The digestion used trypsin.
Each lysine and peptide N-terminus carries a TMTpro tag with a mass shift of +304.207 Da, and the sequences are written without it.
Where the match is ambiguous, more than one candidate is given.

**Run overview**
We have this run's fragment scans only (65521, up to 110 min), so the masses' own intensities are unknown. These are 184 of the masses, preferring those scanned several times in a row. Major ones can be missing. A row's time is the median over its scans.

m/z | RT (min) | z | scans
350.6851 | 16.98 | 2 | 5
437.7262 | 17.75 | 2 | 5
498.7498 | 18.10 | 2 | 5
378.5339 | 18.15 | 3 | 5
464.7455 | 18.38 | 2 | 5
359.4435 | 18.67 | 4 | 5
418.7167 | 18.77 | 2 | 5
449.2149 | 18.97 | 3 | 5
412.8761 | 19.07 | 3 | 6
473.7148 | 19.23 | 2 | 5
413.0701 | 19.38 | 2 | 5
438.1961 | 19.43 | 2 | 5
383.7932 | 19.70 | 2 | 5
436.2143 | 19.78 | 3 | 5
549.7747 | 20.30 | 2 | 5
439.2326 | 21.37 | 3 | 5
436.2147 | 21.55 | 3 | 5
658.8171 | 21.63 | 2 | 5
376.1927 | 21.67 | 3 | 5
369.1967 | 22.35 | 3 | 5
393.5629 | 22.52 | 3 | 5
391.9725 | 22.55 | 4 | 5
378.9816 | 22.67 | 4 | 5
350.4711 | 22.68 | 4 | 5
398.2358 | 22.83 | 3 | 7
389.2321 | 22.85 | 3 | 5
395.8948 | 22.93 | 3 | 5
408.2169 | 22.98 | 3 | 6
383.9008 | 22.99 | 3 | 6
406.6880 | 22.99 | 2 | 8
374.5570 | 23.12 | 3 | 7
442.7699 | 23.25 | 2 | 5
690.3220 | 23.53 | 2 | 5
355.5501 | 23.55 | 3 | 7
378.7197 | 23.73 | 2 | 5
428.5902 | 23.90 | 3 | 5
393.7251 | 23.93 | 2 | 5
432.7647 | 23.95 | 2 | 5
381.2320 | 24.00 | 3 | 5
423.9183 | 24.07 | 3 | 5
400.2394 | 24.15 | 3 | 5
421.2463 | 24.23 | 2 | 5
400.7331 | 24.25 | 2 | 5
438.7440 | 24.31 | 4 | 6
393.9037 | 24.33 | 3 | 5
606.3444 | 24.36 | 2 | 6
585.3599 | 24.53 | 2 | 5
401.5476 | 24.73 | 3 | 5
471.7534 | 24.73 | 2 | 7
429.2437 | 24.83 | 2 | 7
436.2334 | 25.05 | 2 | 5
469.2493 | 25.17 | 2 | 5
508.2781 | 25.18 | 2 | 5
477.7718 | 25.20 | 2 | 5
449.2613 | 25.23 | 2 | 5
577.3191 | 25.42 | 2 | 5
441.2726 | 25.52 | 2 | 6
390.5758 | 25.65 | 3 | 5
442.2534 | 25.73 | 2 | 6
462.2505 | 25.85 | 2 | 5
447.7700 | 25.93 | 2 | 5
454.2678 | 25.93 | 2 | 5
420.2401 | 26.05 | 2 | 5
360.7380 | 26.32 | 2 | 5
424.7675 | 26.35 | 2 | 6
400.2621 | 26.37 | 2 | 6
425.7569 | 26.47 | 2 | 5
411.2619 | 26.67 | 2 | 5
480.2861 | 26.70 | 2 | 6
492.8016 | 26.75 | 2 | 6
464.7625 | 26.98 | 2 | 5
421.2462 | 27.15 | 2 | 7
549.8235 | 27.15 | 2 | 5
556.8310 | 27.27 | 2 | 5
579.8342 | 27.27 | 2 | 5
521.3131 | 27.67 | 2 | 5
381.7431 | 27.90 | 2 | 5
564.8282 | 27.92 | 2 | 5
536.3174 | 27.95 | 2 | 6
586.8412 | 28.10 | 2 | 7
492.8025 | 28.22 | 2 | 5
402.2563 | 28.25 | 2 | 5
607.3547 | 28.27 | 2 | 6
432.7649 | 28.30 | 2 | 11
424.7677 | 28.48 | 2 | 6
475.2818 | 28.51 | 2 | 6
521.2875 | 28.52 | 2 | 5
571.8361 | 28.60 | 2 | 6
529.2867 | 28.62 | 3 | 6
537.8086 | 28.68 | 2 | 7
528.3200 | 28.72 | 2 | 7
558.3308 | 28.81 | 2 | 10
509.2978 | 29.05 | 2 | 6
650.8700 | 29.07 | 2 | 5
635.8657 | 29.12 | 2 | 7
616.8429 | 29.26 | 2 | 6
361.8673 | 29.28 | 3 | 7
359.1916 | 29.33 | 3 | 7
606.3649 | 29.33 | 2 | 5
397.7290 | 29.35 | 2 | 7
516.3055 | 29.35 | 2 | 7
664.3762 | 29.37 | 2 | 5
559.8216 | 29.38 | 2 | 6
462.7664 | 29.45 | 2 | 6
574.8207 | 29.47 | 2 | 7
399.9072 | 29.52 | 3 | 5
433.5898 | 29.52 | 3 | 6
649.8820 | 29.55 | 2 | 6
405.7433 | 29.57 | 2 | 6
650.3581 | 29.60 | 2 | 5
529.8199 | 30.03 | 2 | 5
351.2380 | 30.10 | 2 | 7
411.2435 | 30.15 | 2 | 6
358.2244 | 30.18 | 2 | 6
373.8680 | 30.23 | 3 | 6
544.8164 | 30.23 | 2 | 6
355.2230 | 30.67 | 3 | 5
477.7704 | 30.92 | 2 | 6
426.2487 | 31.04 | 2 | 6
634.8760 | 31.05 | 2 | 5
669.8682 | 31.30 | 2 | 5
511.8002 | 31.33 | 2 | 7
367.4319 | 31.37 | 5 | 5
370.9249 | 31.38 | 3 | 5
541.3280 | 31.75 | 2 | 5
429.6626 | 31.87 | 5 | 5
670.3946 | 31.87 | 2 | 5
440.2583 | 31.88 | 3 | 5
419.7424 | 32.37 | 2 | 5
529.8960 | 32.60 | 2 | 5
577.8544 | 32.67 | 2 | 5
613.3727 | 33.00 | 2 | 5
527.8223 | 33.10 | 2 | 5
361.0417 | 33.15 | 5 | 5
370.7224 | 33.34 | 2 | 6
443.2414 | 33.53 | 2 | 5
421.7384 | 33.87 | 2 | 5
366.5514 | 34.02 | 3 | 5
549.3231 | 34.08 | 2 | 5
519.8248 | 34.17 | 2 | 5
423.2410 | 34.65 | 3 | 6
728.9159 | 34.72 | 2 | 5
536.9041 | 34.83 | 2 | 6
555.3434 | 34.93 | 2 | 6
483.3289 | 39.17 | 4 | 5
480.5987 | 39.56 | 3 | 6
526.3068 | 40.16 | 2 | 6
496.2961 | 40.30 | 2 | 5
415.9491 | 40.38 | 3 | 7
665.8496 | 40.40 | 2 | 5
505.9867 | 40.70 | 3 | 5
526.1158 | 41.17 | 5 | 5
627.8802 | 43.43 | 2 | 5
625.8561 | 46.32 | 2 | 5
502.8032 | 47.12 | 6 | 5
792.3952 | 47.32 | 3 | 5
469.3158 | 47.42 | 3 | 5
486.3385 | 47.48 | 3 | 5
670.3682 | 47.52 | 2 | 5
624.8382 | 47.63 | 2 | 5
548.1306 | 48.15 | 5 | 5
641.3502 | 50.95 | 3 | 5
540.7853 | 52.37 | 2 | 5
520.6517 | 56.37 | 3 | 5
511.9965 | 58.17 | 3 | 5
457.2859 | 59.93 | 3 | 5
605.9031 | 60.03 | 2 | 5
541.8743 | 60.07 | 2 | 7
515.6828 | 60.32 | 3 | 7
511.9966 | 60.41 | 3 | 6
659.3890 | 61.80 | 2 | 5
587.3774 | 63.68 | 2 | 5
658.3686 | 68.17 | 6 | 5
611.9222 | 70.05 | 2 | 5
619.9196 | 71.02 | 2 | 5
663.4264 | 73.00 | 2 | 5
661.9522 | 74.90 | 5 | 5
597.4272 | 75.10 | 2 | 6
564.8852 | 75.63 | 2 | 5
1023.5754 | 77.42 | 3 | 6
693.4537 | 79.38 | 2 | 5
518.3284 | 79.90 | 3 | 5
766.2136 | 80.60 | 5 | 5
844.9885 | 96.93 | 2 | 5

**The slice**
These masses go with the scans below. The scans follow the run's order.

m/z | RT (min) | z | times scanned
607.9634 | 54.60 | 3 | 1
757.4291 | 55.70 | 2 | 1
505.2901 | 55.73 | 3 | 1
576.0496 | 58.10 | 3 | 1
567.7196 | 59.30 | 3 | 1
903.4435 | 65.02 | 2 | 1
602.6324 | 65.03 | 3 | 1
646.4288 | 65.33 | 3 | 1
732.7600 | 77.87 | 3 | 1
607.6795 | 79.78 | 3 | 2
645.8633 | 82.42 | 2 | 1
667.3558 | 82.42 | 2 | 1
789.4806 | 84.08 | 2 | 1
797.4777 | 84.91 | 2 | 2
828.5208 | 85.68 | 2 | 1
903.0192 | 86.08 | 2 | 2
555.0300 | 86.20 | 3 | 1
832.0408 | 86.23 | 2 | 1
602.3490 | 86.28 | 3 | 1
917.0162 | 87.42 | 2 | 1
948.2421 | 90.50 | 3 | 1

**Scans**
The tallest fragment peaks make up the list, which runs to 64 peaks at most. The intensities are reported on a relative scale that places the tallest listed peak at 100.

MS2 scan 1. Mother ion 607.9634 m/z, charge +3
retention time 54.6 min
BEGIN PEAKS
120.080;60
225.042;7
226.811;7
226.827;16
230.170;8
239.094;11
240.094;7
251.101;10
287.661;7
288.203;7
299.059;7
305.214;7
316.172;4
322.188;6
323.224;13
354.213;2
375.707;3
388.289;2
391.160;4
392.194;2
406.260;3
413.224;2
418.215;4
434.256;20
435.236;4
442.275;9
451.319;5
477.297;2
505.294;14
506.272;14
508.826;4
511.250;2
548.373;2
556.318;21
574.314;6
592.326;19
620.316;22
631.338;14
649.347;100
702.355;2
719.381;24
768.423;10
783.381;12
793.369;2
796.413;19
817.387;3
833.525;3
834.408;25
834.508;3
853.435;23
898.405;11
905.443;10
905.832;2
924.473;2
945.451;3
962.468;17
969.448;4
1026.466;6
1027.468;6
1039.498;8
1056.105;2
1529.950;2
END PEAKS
Fragment assignments: 288.203: y2 +IR | 435.236: y3 +M[+15.9949] | 506.272: y4 +A | 620.316: y5 +N | 783.381: y6 +Y | 392.194: y6++ | 898.405: y7 +D | 969.448: y8 +A | 1026.466: y9 +G | 434.256: b1 +E | 505.294: b2 +A | 592.326: b3 +S | 649.347: b4 +G | 796.413: b5 +F | 853.435: b6 +G | 924.473: b7 +A | 1039.498: b8 +D | 418.215: y3-NH3 | 442.275: y4-CH4SO | 556.318: y5-CH4SO | 719.381: y6-CH4SO | 834.408: y7-CH4SO | 905.443: y8-CH4SO | 962.468: y9-CH4SO | 574.314: b3-H2O | 631.338: b4-H2O | 406.260: a1 | 477.297: a2 | 768.423: a5 | 391.160: internal FGAD | 120.080: immonium F | 305.214: intact tag | 1027.468: y9 isotope
Top hit: EASGFGADYNAM[+15.9949]IR
Estimated confidence: 99%

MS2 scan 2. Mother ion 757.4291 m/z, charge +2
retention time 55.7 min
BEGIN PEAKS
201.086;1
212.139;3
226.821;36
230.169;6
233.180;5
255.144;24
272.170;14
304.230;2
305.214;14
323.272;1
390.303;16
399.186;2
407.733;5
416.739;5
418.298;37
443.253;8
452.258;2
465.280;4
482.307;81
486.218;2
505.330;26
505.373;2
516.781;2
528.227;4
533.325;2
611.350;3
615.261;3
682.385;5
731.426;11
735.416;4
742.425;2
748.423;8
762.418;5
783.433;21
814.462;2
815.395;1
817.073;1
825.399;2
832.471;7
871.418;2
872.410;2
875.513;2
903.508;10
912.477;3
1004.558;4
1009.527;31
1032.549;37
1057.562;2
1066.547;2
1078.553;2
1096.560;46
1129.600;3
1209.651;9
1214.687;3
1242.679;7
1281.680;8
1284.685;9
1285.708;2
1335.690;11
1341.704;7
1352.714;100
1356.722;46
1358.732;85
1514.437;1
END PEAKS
Fragment assignments: 272.170: y2 +PR | 482.307: y4 +PI | 611.350: y5 +E | 682.385: y6 +A | 783.433: y7 +T | 912.477: y8 +E | 1009.527: y9 +P | 1096.560: y10 +S | 418.298: b1 +I | 505.330: b2 +S | 731.426: b4 +PE | 832.471: b5 +T | 903.508: b6 +A | 1032.549: b7 +E | 1129.600: b8 +P | 1242.679: b9 +I | 255.144: y2-NH3 | 465.280: y4-NH3 | 1078.553: y10-H2O | 814.462: b5-H2O | 390.303: a1 | 875.513: a6 | 1004.558: a7 | 1214.687: a9 | 748.423: precursor-H2O++ | 201.086: internal AE | 399.186: internal PETA | 528.227: internal PETAE | 305.214: intact tag
Top hit: ISPETAEPIPR
Estimated confidence: 99%

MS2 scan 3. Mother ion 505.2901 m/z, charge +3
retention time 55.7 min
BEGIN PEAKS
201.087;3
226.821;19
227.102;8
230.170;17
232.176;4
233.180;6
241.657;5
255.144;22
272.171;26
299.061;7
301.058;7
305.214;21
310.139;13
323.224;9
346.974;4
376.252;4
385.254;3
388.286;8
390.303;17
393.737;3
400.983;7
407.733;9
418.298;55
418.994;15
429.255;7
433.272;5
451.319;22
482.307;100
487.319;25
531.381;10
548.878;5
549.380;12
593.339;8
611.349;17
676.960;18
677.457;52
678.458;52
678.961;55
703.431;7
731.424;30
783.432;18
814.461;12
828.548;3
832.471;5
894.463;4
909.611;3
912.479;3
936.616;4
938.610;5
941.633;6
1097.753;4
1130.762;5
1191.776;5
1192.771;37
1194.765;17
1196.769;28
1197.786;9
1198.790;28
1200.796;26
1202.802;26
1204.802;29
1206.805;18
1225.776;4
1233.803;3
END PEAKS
The same neutral mass as scan 2, at another charge and at about the same time. Shared peaks include scan 2's b1, b4, b5, y2, y4, y5, y7 and y8.
Fragment assignments: 272.171: y2 +PR | 385.254: y3 +I | 482.307: y4 +P | 241.657: y4++ | 611.349: y5 +E | 783.432: y7 +TA | 912.479: y8 +E | 418.298: b1 +I | 731.424: b4 +SPE | 832.471: b5 +T | 255.144: y2-NH3 | 593.339: y5-H2O | 894.463: y8-H2O | 487.319: b2-H2O | 814.461: b5-H2O | 390.303: a1 | 703.431: a4 | 305.214: intact tag
Top hit: ISPETAEPIPR
Estimated confidence: 99%

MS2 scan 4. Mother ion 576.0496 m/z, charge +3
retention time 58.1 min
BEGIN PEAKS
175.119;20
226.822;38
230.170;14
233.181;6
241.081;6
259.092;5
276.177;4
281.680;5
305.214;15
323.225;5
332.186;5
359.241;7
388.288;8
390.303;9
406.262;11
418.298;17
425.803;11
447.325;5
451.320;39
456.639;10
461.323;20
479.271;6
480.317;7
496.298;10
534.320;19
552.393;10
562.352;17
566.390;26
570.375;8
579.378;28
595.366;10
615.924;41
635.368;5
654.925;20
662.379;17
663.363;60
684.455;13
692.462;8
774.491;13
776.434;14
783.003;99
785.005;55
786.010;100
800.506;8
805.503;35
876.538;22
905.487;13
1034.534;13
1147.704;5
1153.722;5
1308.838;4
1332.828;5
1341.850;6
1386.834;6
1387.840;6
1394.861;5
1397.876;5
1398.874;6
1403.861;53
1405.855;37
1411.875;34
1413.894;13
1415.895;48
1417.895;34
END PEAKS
Fragment assignments: 175.119: y1 +R | 359.241: y3 +AL | 496.298: y4 +H | 595.366: y5 +V | 805.503: y7 +PI | 876.538: y8 +A | 1308.838: y9 +K | 654.925: y9++ | 418.298: b1 +I | 425.803: b2++ +K | 461.323: b3++ +A | 566.390: b5++ +PI | 615.924: b6++ +V | 684.455: b7++ +H | 479.271: y4-NH3 | 390.303: a1 | 570.375: precursor-NH3+++ | 305.214: intact tag
Top hit: IKAPIVHALR
Estimated confidence: 99%

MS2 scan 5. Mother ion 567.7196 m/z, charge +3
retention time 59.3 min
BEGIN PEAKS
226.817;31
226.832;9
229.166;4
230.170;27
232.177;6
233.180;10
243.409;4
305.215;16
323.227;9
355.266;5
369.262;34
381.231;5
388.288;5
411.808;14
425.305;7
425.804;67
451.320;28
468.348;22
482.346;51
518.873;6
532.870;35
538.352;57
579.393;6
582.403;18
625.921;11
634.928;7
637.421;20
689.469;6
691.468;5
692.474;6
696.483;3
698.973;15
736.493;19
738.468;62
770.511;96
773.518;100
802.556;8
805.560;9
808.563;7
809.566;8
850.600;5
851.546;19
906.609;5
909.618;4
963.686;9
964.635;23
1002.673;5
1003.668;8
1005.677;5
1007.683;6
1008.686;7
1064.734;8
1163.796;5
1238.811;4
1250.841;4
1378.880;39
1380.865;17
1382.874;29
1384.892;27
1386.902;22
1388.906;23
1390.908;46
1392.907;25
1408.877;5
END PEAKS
Fragment assignments: 451.320: y1 +K | 538.352: y2 +S | 637.421: y3 +V | 738.468: y4 +T | 851.546: y5 +I | 964.635: y6 +L | 369.262: b1++ +K | 850.600: b2 +L | 425.804: b2++ | 963.686: b3 +I | 482.346: b3++ | 1064.734: b4 +T | 532.870: b4++ | 1163.796: b5 +V | 582.403: b5++ | 1250.841: b6 +S | 625.921: b6++ | 305.215: intact tag
Top hit: KLITVSK
Estimated confidence: 99%

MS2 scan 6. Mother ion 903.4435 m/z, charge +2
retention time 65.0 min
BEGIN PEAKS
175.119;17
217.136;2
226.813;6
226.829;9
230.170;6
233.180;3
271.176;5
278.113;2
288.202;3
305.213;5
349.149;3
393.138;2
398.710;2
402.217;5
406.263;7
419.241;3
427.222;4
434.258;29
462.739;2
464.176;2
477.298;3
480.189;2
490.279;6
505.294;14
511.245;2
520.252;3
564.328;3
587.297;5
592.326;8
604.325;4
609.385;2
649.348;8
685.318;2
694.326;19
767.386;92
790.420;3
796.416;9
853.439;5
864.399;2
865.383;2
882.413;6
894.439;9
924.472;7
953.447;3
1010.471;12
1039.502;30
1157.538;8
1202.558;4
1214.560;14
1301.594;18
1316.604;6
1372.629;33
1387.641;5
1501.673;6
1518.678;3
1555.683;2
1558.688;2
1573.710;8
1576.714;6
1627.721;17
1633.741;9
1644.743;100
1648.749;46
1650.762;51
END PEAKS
Compared with scan 1, the neutral mass is about 16.00 Da lighter. Shared peaks include that scan's b2, b3, b4, b5, b6, b7, b8 and y2. Moved by the same mass: scan 1's y3 to 419.241, y4 to 490.279, y5 to 604.325, y6 to 767.386, y7 to 882.413.
Fragment assignments: 175.119: y1 +R | 288.202: y2 +I | 419.241: y3 +M | 490.279: y4 +A | 604.325: y5 +N | 767.386: y6 +Y | 882.413: y7 +D | 953.447: y8 +A | 1010.471: y9 +G | 1157.538: y10 +F | 1214.560: y11 +G | 1301.594: y12 +S | 1372.629: y13 +A | 434.258: b1 +E | 505.294: b2 +A | 592.326: b3 +S | 649.348: b4 +G | 796.416: b5 +F | 853.439: b6 +G | 924.472: b7 +A | 1039.502: b8 +D | 1202.558: b9 +Y | 1316.604: b10 +N | 1387.641: b11 +A | 1518.678: b12 +M | 271.176: y2-NH3 | 402.217: y3-NH3 | 587.297: y5-NH3 | 864.399: y7-H2O | 865.383: y7-NH3 | 406.263: a1 | 477.298: a2 | 564.328: a3 | 894.439: precursor-H2O++ | 278.113: internal YN | 349.149: internal YNA | 393.138: internal DYN | 464.176: internal ADYN | 480.189: internal YNAM | 305.213: intact tag
Top hit: EASGFGADYNAMIR
Estimated confidence: 99%

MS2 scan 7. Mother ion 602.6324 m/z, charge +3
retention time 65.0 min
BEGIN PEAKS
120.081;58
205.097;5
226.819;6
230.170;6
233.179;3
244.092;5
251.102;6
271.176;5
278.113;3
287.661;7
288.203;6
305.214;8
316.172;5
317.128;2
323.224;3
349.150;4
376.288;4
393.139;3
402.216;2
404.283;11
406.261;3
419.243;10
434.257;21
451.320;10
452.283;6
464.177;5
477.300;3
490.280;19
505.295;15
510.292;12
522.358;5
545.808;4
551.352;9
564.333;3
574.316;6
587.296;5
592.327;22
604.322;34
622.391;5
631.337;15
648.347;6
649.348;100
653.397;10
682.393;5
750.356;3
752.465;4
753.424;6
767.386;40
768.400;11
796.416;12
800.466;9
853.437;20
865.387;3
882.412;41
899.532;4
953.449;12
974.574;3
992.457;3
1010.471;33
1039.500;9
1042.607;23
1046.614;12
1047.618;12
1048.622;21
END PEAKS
The same neutral mass as scan 6, in a different charge state and at about the same time. The peaks in common include that scan's y2, y3, y4, y5, y6, y7, y8 and y9.
Fragment assignments: 288.203: y2 +IR | 419.243: y3 +M | 490.280: y4 +A | 604.322: y5 +N | 767.386: y6 +Y | 882.412: y7 +D | 953.449: y8 +A | 1010.471: y9 +G | 434.257: b1 +E | 505.295: b2 +A | 592.327: b3 +S | 649.348: b4 +G | 796.416: b5 +F | 853.437: b6 +G | 1039.500: b8 +AD | 271.176: y2-NH3 | 402.216: y3-NH3 | 587.296: y5-NH3 | 750.356: y6-NH3 | 865.387: y7-NH3 | 992.457: y9-H2O | 574.316: b3-H2O | 631.337: b4-H2O | 406.261: a1 | 477.300: a2 | 564.333: a3 | 205.097: internal GF | 244.092: internal GAD | 278.113: internal YN | 317.128: internal NAM | 349.150: internal YNA | 393.139: internal DYN | 464.177: internal ADYN | 120.081: immonium F | 305.214: intact tag
Top hit: EASGFGADYNAMIR
Estimated confidence: 99%

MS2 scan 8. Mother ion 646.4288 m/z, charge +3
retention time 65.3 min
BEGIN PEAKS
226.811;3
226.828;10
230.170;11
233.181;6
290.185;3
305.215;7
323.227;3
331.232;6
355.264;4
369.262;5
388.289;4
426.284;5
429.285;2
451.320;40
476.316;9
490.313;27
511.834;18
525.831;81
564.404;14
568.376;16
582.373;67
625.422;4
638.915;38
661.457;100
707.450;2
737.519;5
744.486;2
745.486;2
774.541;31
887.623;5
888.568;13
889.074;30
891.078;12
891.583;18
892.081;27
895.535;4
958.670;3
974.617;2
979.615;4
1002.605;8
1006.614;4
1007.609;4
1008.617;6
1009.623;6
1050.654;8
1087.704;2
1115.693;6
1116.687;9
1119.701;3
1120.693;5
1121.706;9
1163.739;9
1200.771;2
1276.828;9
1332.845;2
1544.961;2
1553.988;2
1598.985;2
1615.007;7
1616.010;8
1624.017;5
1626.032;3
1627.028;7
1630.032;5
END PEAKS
Fragment assignments: 451.320: y1 +K | 564.404: y2 +L | 661.457: y3 +P | 331.232: y3++ | 774.541: y4 +L | 887.623: y5 +I | 958.670: y6 +A | 1200.771: y8 +NQ | 737.519: b1 +K | 369.262: b1++ | 426.284: b2++ +N | 979.615: b3 +Q | 490.313: b3++ | 1050.654: b4 +A | 525.831: b4++ | 1163.739: b5 +I | 582.373: b5++ | 1276.828: b6 +L | 638.915: b6++ | 305.215: intact tag
Top hit: KNQAILPLK
Estimated confidence: 99%

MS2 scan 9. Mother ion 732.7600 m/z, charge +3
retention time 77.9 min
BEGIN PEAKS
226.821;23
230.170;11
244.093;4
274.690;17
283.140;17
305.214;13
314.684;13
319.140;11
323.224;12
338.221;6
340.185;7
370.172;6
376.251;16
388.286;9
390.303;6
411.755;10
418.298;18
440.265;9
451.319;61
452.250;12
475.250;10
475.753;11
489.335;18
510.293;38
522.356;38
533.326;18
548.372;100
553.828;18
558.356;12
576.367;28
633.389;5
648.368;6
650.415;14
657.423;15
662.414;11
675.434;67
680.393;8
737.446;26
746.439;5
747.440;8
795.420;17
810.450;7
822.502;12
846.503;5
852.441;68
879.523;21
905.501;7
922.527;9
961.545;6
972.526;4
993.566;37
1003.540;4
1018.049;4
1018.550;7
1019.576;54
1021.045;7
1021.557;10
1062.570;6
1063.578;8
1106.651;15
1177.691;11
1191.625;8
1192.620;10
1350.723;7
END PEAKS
Fragment assignments: 451.319: y1 +K | 522.356: y2 +A | 650.415: y3 +Q | 737.446: y4 +S | 922.527: y6 +GQ | 1019.576: y7 +P | 510.293: y7++ | 376.251: b1 +A | 489.335: b2 +I | 576.367: b3 +S | 675.434: b4 +V | 822.502: b5 +F | 879.523: b6 +G | 993.566: b7 +N | 1106.651: b8 +L | 1177.691: b9 +A | 633.389: y3-NH3 | 905.501: y6-NH3 | 558.356: b3-H2O | 657.423: b4-H2O | 548.372: a3 | 283.140: internal PGQ | 319.140: internal FGN | 370.172: internal PGQS | 305.214: intact tag
Top hit: AISVFGNLAPGQSQAK
Estimated confidence: 99%

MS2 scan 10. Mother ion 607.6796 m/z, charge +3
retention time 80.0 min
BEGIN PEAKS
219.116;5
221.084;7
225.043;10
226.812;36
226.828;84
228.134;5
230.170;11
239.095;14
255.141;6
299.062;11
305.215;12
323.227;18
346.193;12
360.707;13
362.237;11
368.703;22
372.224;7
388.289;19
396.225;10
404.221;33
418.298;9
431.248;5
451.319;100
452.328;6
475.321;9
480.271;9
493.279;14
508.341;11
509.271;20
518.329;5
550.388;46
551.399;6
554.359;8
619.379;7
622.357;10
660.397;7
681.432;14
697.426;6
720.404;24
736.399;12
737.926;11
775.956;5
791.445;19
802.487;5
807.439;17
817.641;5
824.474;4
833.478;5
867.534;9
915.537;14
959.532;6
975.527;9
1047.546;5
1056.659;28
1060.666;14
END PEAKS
Fragment assignments: 451.319: y1 +K | 550.388: y2 +V | 681.432: y3 +M | 915.537: y5 +SF | 362.237: b1 +G | 509.271: b2 +M[+15.9949] | 622.357: b3 +I | 736.399: b4 +N | 807.439: b5 +A | 975.527: b7-H2O | 305.215: intact tag
Top hit: GM[+15.9949]INAVSFMVK
Estimated confidence: 99%

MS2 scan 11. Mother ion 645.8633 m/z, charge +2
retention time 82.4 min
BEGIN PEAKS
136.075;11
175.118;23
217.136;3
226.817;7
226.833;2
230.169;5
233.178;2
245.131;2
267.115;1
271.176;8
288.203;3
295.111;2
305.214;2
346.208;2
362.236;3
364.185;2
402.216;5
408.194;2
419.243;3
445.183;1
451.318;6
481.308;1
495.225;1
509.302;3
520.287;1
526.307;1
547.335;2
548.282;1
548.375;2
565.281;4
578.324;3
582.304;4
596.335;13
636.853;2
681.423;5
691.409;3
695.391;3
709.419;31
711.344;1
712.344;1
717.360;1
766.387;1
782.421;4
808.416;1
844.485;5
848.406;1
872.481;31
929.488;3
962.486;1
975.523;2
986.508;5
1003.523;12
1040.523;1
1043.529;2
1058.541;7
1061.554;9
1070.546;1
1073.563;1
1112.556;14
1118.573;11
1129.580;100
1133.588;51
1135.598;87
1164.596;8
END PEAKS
Fragment assignments: 175.118: y1 +R | 288.203: y2 +L | 419.243: y3 +M | 582.304: y4 +Y | 695.391: y5 +L | 782.421: y6 +S | 929.488: y7 +F | 362.236: b1 +G | 509.302: b2 +F | 596.335: b3 +S | 709.419: b4 +L | 872.481: b5 +Y | 1003.523: b6 +M | 271.176: y2-NH3 | 402.216: y3-NH3 | 565.281: y4-NH3 | 578.324: b3-H2O | 691.409: b4-H2O | 481.308: a2 | 681.423: a4 | 844.485: a5 | 975.523: a6 | 636.853: precursor-H2O++ | 364.185: internal SLY | 408.194: internal LYM | 495.225: internal SLYM | 136.075: immonium Y | 305.214: intact tag
Top hit: GFSLYMLR
Estimated confidence: 99%

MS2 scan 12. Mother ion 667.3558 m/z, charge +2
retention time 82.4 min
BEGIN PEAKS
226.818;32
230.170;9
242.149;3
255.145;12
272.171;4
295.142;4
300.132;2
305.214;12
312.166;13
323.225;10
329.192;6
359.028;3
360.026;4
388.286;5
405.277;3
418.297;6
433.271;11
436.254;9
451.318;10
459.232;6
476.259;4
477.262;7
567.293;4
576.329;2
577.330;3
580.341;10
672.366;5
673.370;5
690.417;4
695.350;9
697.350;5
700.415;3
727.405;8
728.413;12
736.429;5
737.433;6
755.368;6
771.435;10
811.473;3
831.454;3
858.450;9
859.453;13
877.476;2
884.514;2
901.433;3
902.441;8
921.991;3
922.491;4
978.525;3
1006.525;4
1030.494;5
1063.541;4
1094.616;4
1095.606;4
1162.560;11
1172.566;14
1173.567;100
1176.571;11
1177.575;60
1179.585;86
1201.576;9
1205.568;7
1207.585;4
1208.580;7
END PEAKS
Fragment assignments: 272.171: y2 +PR | 329.192: y3 +G | 476.259: y4 +F | 901.433: y7 +FFM | 433.271: b1 +Q | 580.341: b2 +F | 727.405: b3 +F | 858.450: b4 +M | 255.145: y2-NH3 | 312.166: y3-NH3 | 459.232: y4-NH3 | 405.277: a1 | 305.214: intact tag
Top hit: QFFMFGPR
Estimated confidence: 90%

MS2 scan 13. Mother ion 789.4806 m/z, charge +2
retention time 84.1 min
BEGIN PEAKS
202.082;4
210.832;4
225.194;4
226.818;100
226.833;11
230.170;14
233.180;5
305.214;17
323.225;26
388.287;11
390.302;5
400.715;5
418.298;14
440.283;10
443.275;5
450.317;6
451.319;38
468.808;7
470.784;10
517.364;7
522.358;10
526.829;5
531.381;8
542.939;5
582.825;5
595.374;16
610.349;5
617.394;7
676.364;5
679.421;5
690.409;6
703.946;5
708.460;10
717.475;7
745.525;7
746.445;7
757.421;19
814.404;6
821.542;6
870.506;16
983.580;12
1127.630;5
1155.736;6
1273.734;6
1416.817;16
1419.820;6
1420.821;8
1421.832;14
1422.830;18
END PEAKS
Fragment assignments: 451.319: y1 +K | 595.374: y3 +GS | 708.460: y4 +L | 821.542: y5 +I | 610.349: b3 +GTF | 757.421: b4 +F | 870.506: b5 +I | 983.580: b6 +L | 1127.630: b8 +GS | 305.214: intact tag
Top hit: GTFFILGSK
Estimated confidence: 98%

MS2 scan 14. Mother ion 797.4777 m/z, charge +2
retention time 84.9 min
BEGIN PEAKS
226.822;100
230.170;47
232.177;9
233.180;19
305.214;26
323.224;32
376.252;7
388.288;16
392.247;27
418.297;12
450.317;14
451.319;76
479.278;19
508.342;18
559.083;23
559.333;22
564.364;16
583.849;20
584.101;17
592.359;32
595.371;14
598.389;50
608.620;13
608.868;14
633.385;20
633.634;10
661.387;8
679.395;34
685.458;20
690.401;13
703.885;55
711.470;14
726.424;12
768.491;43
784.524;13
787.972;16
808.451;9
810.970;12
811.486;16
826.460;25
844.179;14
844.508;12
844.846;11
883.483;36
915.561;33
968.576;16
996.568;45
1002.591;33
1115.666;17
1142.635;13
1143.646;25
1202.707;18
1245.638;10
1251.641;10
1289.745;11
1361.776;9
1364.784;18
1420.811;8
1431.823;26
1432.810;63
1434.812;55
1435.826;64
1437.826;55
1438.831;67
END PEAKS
Fragment assignments: 451.319: y1 +K | 598.389: y2 +F | 711.470: y3 +L | 768.491: y4 +G | 915.561: y5 +F | 1002.591: y6 +S | 1115.666: y7 +L | 1202.707: y8 +S | 392.247: b1 +S | 479.278: b2 +S | 592.359: b3 +L | 679.395: b4 +S | 826.460: b5 +F | 883.483: b6 +G | 996.568: b7 +L | 661.387: b4-H2O | 808.451: b5-H2O | 564.364: a3 | 968.576: a7 | 305.214: intact tag
Top hit: SSLSFGLFK
Estimated confidence: 99%

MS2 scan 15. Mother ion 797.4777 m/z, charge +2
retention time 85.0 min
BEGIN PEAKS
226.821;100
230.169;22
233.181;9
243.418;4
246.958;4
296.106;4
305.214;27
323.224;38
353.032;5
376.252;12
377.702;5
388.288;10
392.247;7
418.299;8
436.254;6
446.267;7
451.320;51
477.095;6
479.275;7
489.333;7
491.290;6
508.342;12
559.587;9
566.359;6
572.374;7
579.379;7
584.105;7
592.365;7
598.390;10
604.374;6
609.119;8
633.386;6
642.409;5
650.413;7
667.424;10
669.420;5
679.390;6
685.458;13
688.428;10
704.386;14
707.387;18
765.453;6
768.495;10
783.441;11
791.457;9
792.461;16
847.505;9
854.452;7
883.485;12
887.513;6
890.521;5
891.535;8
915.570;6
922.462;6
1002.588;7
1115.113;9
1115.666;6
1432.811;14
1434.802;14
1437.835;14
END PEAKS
The same precursor as scan 14 and at about the same time. Shared peaks include scan 14's b4, b6, y1, y2, y4, y5, y6 and y7.
Fragment assignments: 451.320: y1 +K | 598.390: y2 +F | 768.495: y4 +GL | 915.570: y5 +F | 1002.588: y6 +S | 1115.666: y7 +L | 392.247: b1 +S | 479.275: b2 +S | 592.365: b3 +L | 679.390: b4 +S | 883.485: b6 +FG | 305.214: intact tag
Top hit: SSLSFGLFK
Estimated confidence: 99%

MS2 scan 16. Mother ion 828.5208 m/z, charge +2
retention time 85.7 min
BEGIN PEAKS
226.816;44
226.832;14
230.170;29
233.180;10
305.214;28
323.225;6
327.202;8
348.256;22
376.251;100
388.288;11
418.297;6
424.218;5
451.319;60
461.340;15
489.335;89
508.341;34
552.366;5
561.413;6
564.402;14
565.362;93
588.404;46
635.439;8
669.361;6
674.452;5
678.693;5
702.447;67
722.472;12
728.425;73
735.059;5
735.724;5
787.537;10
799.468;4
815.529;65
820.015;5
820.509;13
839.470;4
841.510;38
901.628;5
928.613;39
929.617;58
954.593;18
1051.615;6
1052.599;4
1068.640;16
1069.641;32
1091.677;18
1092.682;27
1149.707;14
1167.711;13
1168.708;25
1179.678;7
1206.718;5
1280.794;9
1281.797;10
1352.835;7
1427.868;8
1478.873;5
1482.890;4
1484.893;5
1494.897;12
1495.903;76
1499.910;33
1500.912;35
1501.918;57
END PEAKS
Fragment assignments: 451.319: y1 +K | 508.341: y2 +G | 565.362: y3 +G | 728.425: y4 +Y | 841.510: y5 +L | 954.593: y6 +L | 1068.640: y7 +N | 1167.711: y8 +V | 1280.794: y9 +I | 376.251: b1 +A | 489.335: b2 +I | 588.404: b3 +V | 702.447: b4 +N | 815.529: b5 +L | 928.613: b6 +L | 1091.677: b7 +Y | 1051.615: y7-NH3 | 348.256: a1 | 461.340: a2 | 674.452: a4 | 787.537: a5 | 327.202: internal IVN | 305.214: intact tag | 1281.797: y9 isotope
Top hit: AIVNLLYGGK
Estimated confidence: 99%

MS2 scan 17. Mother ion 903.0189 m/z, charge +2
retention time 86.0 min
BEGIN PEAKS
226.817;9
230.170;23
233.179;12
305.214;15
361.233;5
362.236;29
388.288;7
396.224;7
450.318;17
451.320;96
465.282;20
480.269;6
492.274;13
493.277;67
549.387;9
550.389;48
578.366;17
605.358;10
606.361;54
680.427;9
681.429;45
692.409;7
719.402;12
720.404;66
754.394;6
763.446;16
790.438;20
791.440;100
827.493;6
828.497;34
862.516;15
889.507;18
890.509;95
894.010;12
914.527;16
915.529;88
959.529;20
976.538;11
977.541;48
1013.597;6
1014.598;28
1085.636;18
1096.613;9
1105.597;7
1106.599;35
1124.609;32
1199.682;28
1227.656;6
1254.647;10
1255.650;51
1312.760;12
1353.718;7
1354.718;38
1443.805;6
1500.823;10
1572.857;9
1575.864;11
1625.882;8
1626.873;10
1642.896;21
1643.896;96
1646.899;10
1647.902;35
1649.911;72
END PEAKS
Relative to scan 10, the neutral mass is about 15.99 Da lighter. Shared peaks include scan 10's b1, y1, y2, y3 and y5. Shifted by that mass: that scan's b2 to 493.277, b3 to 606.361, b4 to 720.404, b5 to 791.440.
Fragment assignments: 451.320: y1 +K | 550.389: y2 +V | 681.429: y3 +M | 828.497: y4 +F | 915.529: y5 +S | 1014.598: y6 +V | 1085.636: y7 +A | 1199.682: y8 +N | 1312.760: y9 +I | 1443.805: y10 +M | 362.236: b1 +G | 493.277: b2 +M | 606.361: b3 +I | 720.404: b4 +N | 791.440: b5 +A | 890.509: b6 +V | 977.541: b7 +S | 1124.609: b8 +F | 1255.650: b9 +M | 1354.718: b10 +V | 959.529: b7-H2O | 1106.599: b8-H2O | 465.282: a2 | 578.366: a3 | 692.409: a4 | 763.446: a5 | 862.516: a6 | 1096.613: a8 | 1227.656: a9 | 894.010: precursor-H2O++ | 305.214: intact tag
Top hit: GMINAVSFMVK
Estimated confidence: 99%

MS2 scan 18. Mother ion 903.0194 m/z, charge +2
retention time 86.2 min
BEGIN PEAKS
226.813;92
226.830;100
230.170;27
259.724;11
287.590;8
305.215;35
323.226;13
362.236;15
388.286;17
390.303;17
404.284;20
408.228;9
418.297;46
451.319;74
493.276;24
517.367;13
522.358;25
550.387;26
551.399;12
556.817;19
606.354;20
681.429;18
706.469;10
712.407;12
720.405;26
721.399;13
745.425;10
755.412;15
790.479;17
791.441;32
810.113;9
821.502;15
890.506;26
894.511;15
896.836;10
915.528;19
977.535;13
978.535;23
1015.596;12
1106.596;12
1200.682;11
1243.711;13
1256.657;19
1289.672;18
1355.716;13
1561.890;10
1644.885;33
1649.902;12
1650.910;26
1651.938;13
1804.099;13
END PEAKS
Same precursor as scan 17 and at about the same time. The peaks in common include that scan's b4, b5, b6, b7, y1, y2, y3 and y5.
Fragment assignments: 451.319: y1 +K | 550.387: y2 +V | 681.429: y3 +M | 915.528: y5 +SF | 362.236: b1 +G | 493.276: b2 +M | 606.354: b3 +I | 720.405: b4 +N | 791.441: b5 +A | 890.506: b6 +V | 977.535: b7 +S | 1106.596: b8-H2O | 894.511: precursor-NH3++ | 305.215: intact tag
Top hit: GMINAVSFMVK
Estimated confidence: 99%

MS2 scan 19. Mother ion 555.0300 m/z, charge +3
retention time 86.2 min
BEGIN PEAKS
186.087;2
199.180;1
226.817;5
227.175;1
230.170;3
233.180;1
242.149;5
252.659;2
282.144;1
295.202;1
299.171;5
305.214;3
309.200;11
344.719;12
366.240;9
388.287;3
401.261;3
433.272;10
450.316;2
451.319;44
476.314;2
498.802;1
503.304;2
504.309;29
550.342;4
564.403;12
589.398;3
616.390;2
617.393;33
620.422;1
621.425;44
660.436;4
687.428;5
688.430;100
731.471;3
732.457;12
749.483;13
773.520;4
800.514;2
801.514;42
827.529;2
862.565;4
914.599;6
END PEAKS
Fragment assignments: 451.319: y1 +K | 564.403: y2 +L | 621.425: y3 +G | 749.483: y4 +Q | 862.565: y5 +L | 433.272: b1 +Q | 504.309: b2 +A | 617.393: b3 +L | 688.430: b4 +A | 801.514: b5 +I | 914.599: b6 +L | 731.471: y4-H2O | 732.457: y4-NH3 | 476.314: a2 | 589.398: a3 | 660.436: a4 | 773.520: a5 | 186.087: internal QG | 199.180: internal IL-CO | 227.175: internal IL | 242.149: internal LQ | 299.171: internal LQG | 305.214: intact tag
Top hit: QALAILQGLK
Estimated confidence: 99%

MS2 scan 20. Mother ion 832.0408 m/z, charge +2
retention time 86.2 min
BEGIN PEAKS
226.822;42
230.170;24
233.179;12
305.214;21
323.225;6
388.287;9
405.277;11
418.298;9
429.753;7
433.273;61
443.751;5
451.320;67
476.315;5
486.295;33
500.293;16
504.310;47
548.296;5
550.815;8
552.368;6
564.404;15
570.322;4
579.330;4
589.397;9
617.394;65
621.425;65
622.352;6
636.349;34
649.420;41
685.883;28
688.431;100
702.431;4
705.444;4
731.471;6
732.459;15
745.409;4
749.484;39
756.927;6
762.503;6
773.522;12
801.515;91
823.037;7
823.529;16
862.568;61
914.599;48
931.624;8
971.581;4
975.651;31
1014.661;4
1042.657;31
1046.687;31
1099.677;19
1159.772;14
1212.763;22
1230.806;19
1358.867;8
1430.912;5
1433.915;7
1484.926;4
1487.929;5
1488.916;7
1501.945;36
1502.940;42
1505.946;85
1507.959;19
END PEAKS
Same neutral mass as scan 19, in a different charge state and at about the same time. Recurring here: scan 19's b4, b5, b6, y1, y2, y3, y4 and y5.
Fragment assignments: 451.320: y1 +K | 564.404: y2 +L | 621.425: y3 +G | 749.484: y4 +Q | 862.568: y5 +L | 975.651: y6 +I | 1046.687: y7 +A | 1159.772: y8 +L | 1230.806: y9 +A | 433.273: b1 +Q | 504.310: b2 +A | 617.394: b3 +L | 688.431: b4 +A | 801.515: b5 +I | 914.599: b6 +L | 1042.657: b7 +Q | 1099.677: b8 +G | 1212.763: b9 +L | 731.471: y4-H2O | 732.459: y4-NH3 | 486.295: b2-H2O | 405.277: a1 | 476.315: a2 | 589.397: a3 | 773.522: a5 | 1014.661: a7 | 823.037: precursor-H2O++ | 823.529: precursor-NH3++ | 305.214: intact tag
Top hit: QALAILQGLK
Estimated confidence: 99%

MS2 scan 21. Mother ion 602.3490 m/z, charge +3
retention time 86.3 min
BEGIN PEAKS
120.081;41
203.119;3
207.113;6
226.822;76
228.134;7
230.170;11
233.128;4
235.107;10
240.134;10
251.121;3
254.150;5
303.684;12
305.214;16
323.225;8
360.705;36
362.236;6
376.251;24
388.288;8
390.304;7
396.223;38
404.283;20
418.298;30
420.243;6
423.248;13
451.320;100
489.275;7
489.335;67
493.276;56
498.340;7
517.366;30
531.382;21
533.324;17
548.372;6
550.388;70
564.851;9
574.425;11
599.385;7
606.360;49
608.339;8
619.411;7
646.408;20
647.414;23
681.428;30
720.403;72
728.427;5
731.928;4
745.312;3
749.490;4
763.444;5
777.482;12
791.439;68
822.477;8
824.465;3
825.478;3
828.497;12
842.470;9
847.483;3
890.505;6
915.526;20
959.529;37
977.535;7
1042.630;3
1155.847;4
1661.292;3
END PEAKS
Same neutral mass as scan 18, at another charge and at about the same time. Shared peaks include scan 18's b4, b5, b6, b7, y1, y2, y3 and y5.
Fragment assignments: 451.320: y1 +K | 550.388: y2 +V | 681.428: y3 +M | 828.497: y4 +F | 915.526: y5 +S | 362.236: b1 +G | 493.276: b2 +M | 606.360: b3 +I | 720.403: b4 +N | 791.439: b5 +A | 890.505: b6 +V | 977.535: b7 +S | 959.529: b7-H2O | 763.444: a5 | 207.113: internal SF-CO | 228.134: internal IN | 235.107: internal SF | 120.081: immonium F | 305.214: intact tag
Top hit: GMINAVSFMVK
Estimated confidence: 99%

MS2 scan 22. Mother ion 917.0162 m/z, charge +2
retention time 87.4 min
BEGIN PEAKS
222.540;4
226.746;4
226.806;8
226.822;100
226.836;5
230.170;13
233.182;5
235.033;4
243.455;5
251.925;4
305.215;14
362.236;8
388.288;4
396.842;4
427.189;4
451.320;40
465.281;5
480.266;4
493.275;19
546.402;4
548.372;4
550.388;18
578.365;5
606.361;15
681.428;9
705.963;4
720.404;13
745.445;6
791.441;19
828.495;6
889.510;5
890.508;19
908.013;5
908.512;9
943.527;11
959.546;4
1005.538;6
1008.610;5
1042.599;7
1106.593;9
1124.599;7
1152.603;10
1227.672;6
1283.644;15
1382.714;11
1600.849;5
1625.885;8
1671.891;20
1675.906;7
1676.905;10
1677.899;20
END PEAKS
Against scan 21, the neutral mass is about 27.99 Da heavier. Shared peaks include that scan's b3, b4, b5, b6, y1, y2, y3 and y4. Shifted by that mass: scan 21's b7 to 1005.538, y5 to 943.527.
Fragment assignments: 451.320: y1 +K | 550.388: y2 +V | 681.428: y3 +M | 828.495: y4 +F | 943.527: y5 +S[+27.9949] | 1042.599: y6 +V | 1227.672: y8 +NA | 362.236: b1 +G | 493.275: b2 +M | 606.361: b3 +I | 720.404: b4 +N | 791.441: b5 +A | 890.508: b6 +V | 1005.538: b7 +S[+27.9949] | 1152.603: b8 +F | 1283.644: b9 +M | 1382.714: b10 +V | 465.281: a2 | 578.365: a3 | 908.013: precursor-H2O++ | 908.512: precursor-NH3++ | 305.215: intact tag
Top hit: GMINAVS[+27.9949]FMVK
Estimated confidence: 90%

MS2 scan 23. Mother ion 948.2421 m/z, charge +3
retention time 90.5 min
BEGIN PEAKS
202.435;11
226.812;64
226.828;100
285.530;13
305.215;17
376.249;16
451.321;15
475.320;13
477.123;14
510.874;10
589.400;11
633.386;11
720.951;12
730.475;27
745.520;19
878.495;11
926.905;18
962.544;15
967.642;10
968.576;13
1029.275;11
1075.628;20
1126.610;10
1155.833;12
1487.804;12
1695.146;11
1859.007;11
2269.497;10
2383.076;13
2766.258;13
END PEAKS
Fragment assignments: 451.321: y1 +K | 720.951: y7++ | 376.249: b1 +A | 475.320: b2 +V | 633.386: b4 +AS | 962.544: b7 +LTD | 1075.628: b8 +L | 968.576: b13++ | 730.475: y4-CH4SO | 926.905: precursor-CH4SO+++ | 305.215: intact tag
Top hit: AVASLTDLLVDTKLPM[+15.9949]VK
Estimated confidence: 90%

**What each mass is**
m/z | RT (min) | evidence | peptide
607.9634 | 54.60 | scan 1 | EASGFGADYNAM[+15.9949]IR
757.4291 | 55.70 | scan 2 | ISPETAEPIPR
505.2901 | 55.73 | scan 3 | ISPETAEPIPR
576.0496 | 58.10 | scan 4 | IKAPIVHALR
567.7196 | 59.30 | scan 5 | KLITVSK
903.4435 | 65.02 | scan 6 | EASGFGADYNAMIR
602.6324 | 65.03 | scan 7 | EASGFGADYNAMIR
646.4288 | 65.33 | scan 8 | KNQAILPLK
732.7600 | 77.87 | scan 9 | AISVFGNLAPGQSQAK
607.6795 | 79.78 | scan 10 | GM[+15.9949]INAVSFMVK
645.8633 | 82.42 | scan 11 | GFSLYMLR
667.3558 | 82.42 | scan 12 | QFFMFGPR
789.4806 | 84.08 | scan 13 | GTFFILGSK
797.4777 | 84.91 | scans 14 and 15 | SSLSFGLFK
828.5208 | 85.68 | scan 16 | AIVNLLYGGK
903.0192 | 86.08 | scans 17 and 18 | GMINAVSFMVK
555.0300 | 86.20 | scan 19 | QALAILQGLK
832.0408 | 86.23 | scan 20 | QALAILQGLK
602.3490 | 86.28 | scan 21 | GMINAVSFMVK
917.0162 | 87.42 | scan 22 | GMINAVS[+27.9949]FMVK
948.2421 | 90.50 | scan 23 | AVASLTDLLVDTKLPM[+15.9949]VK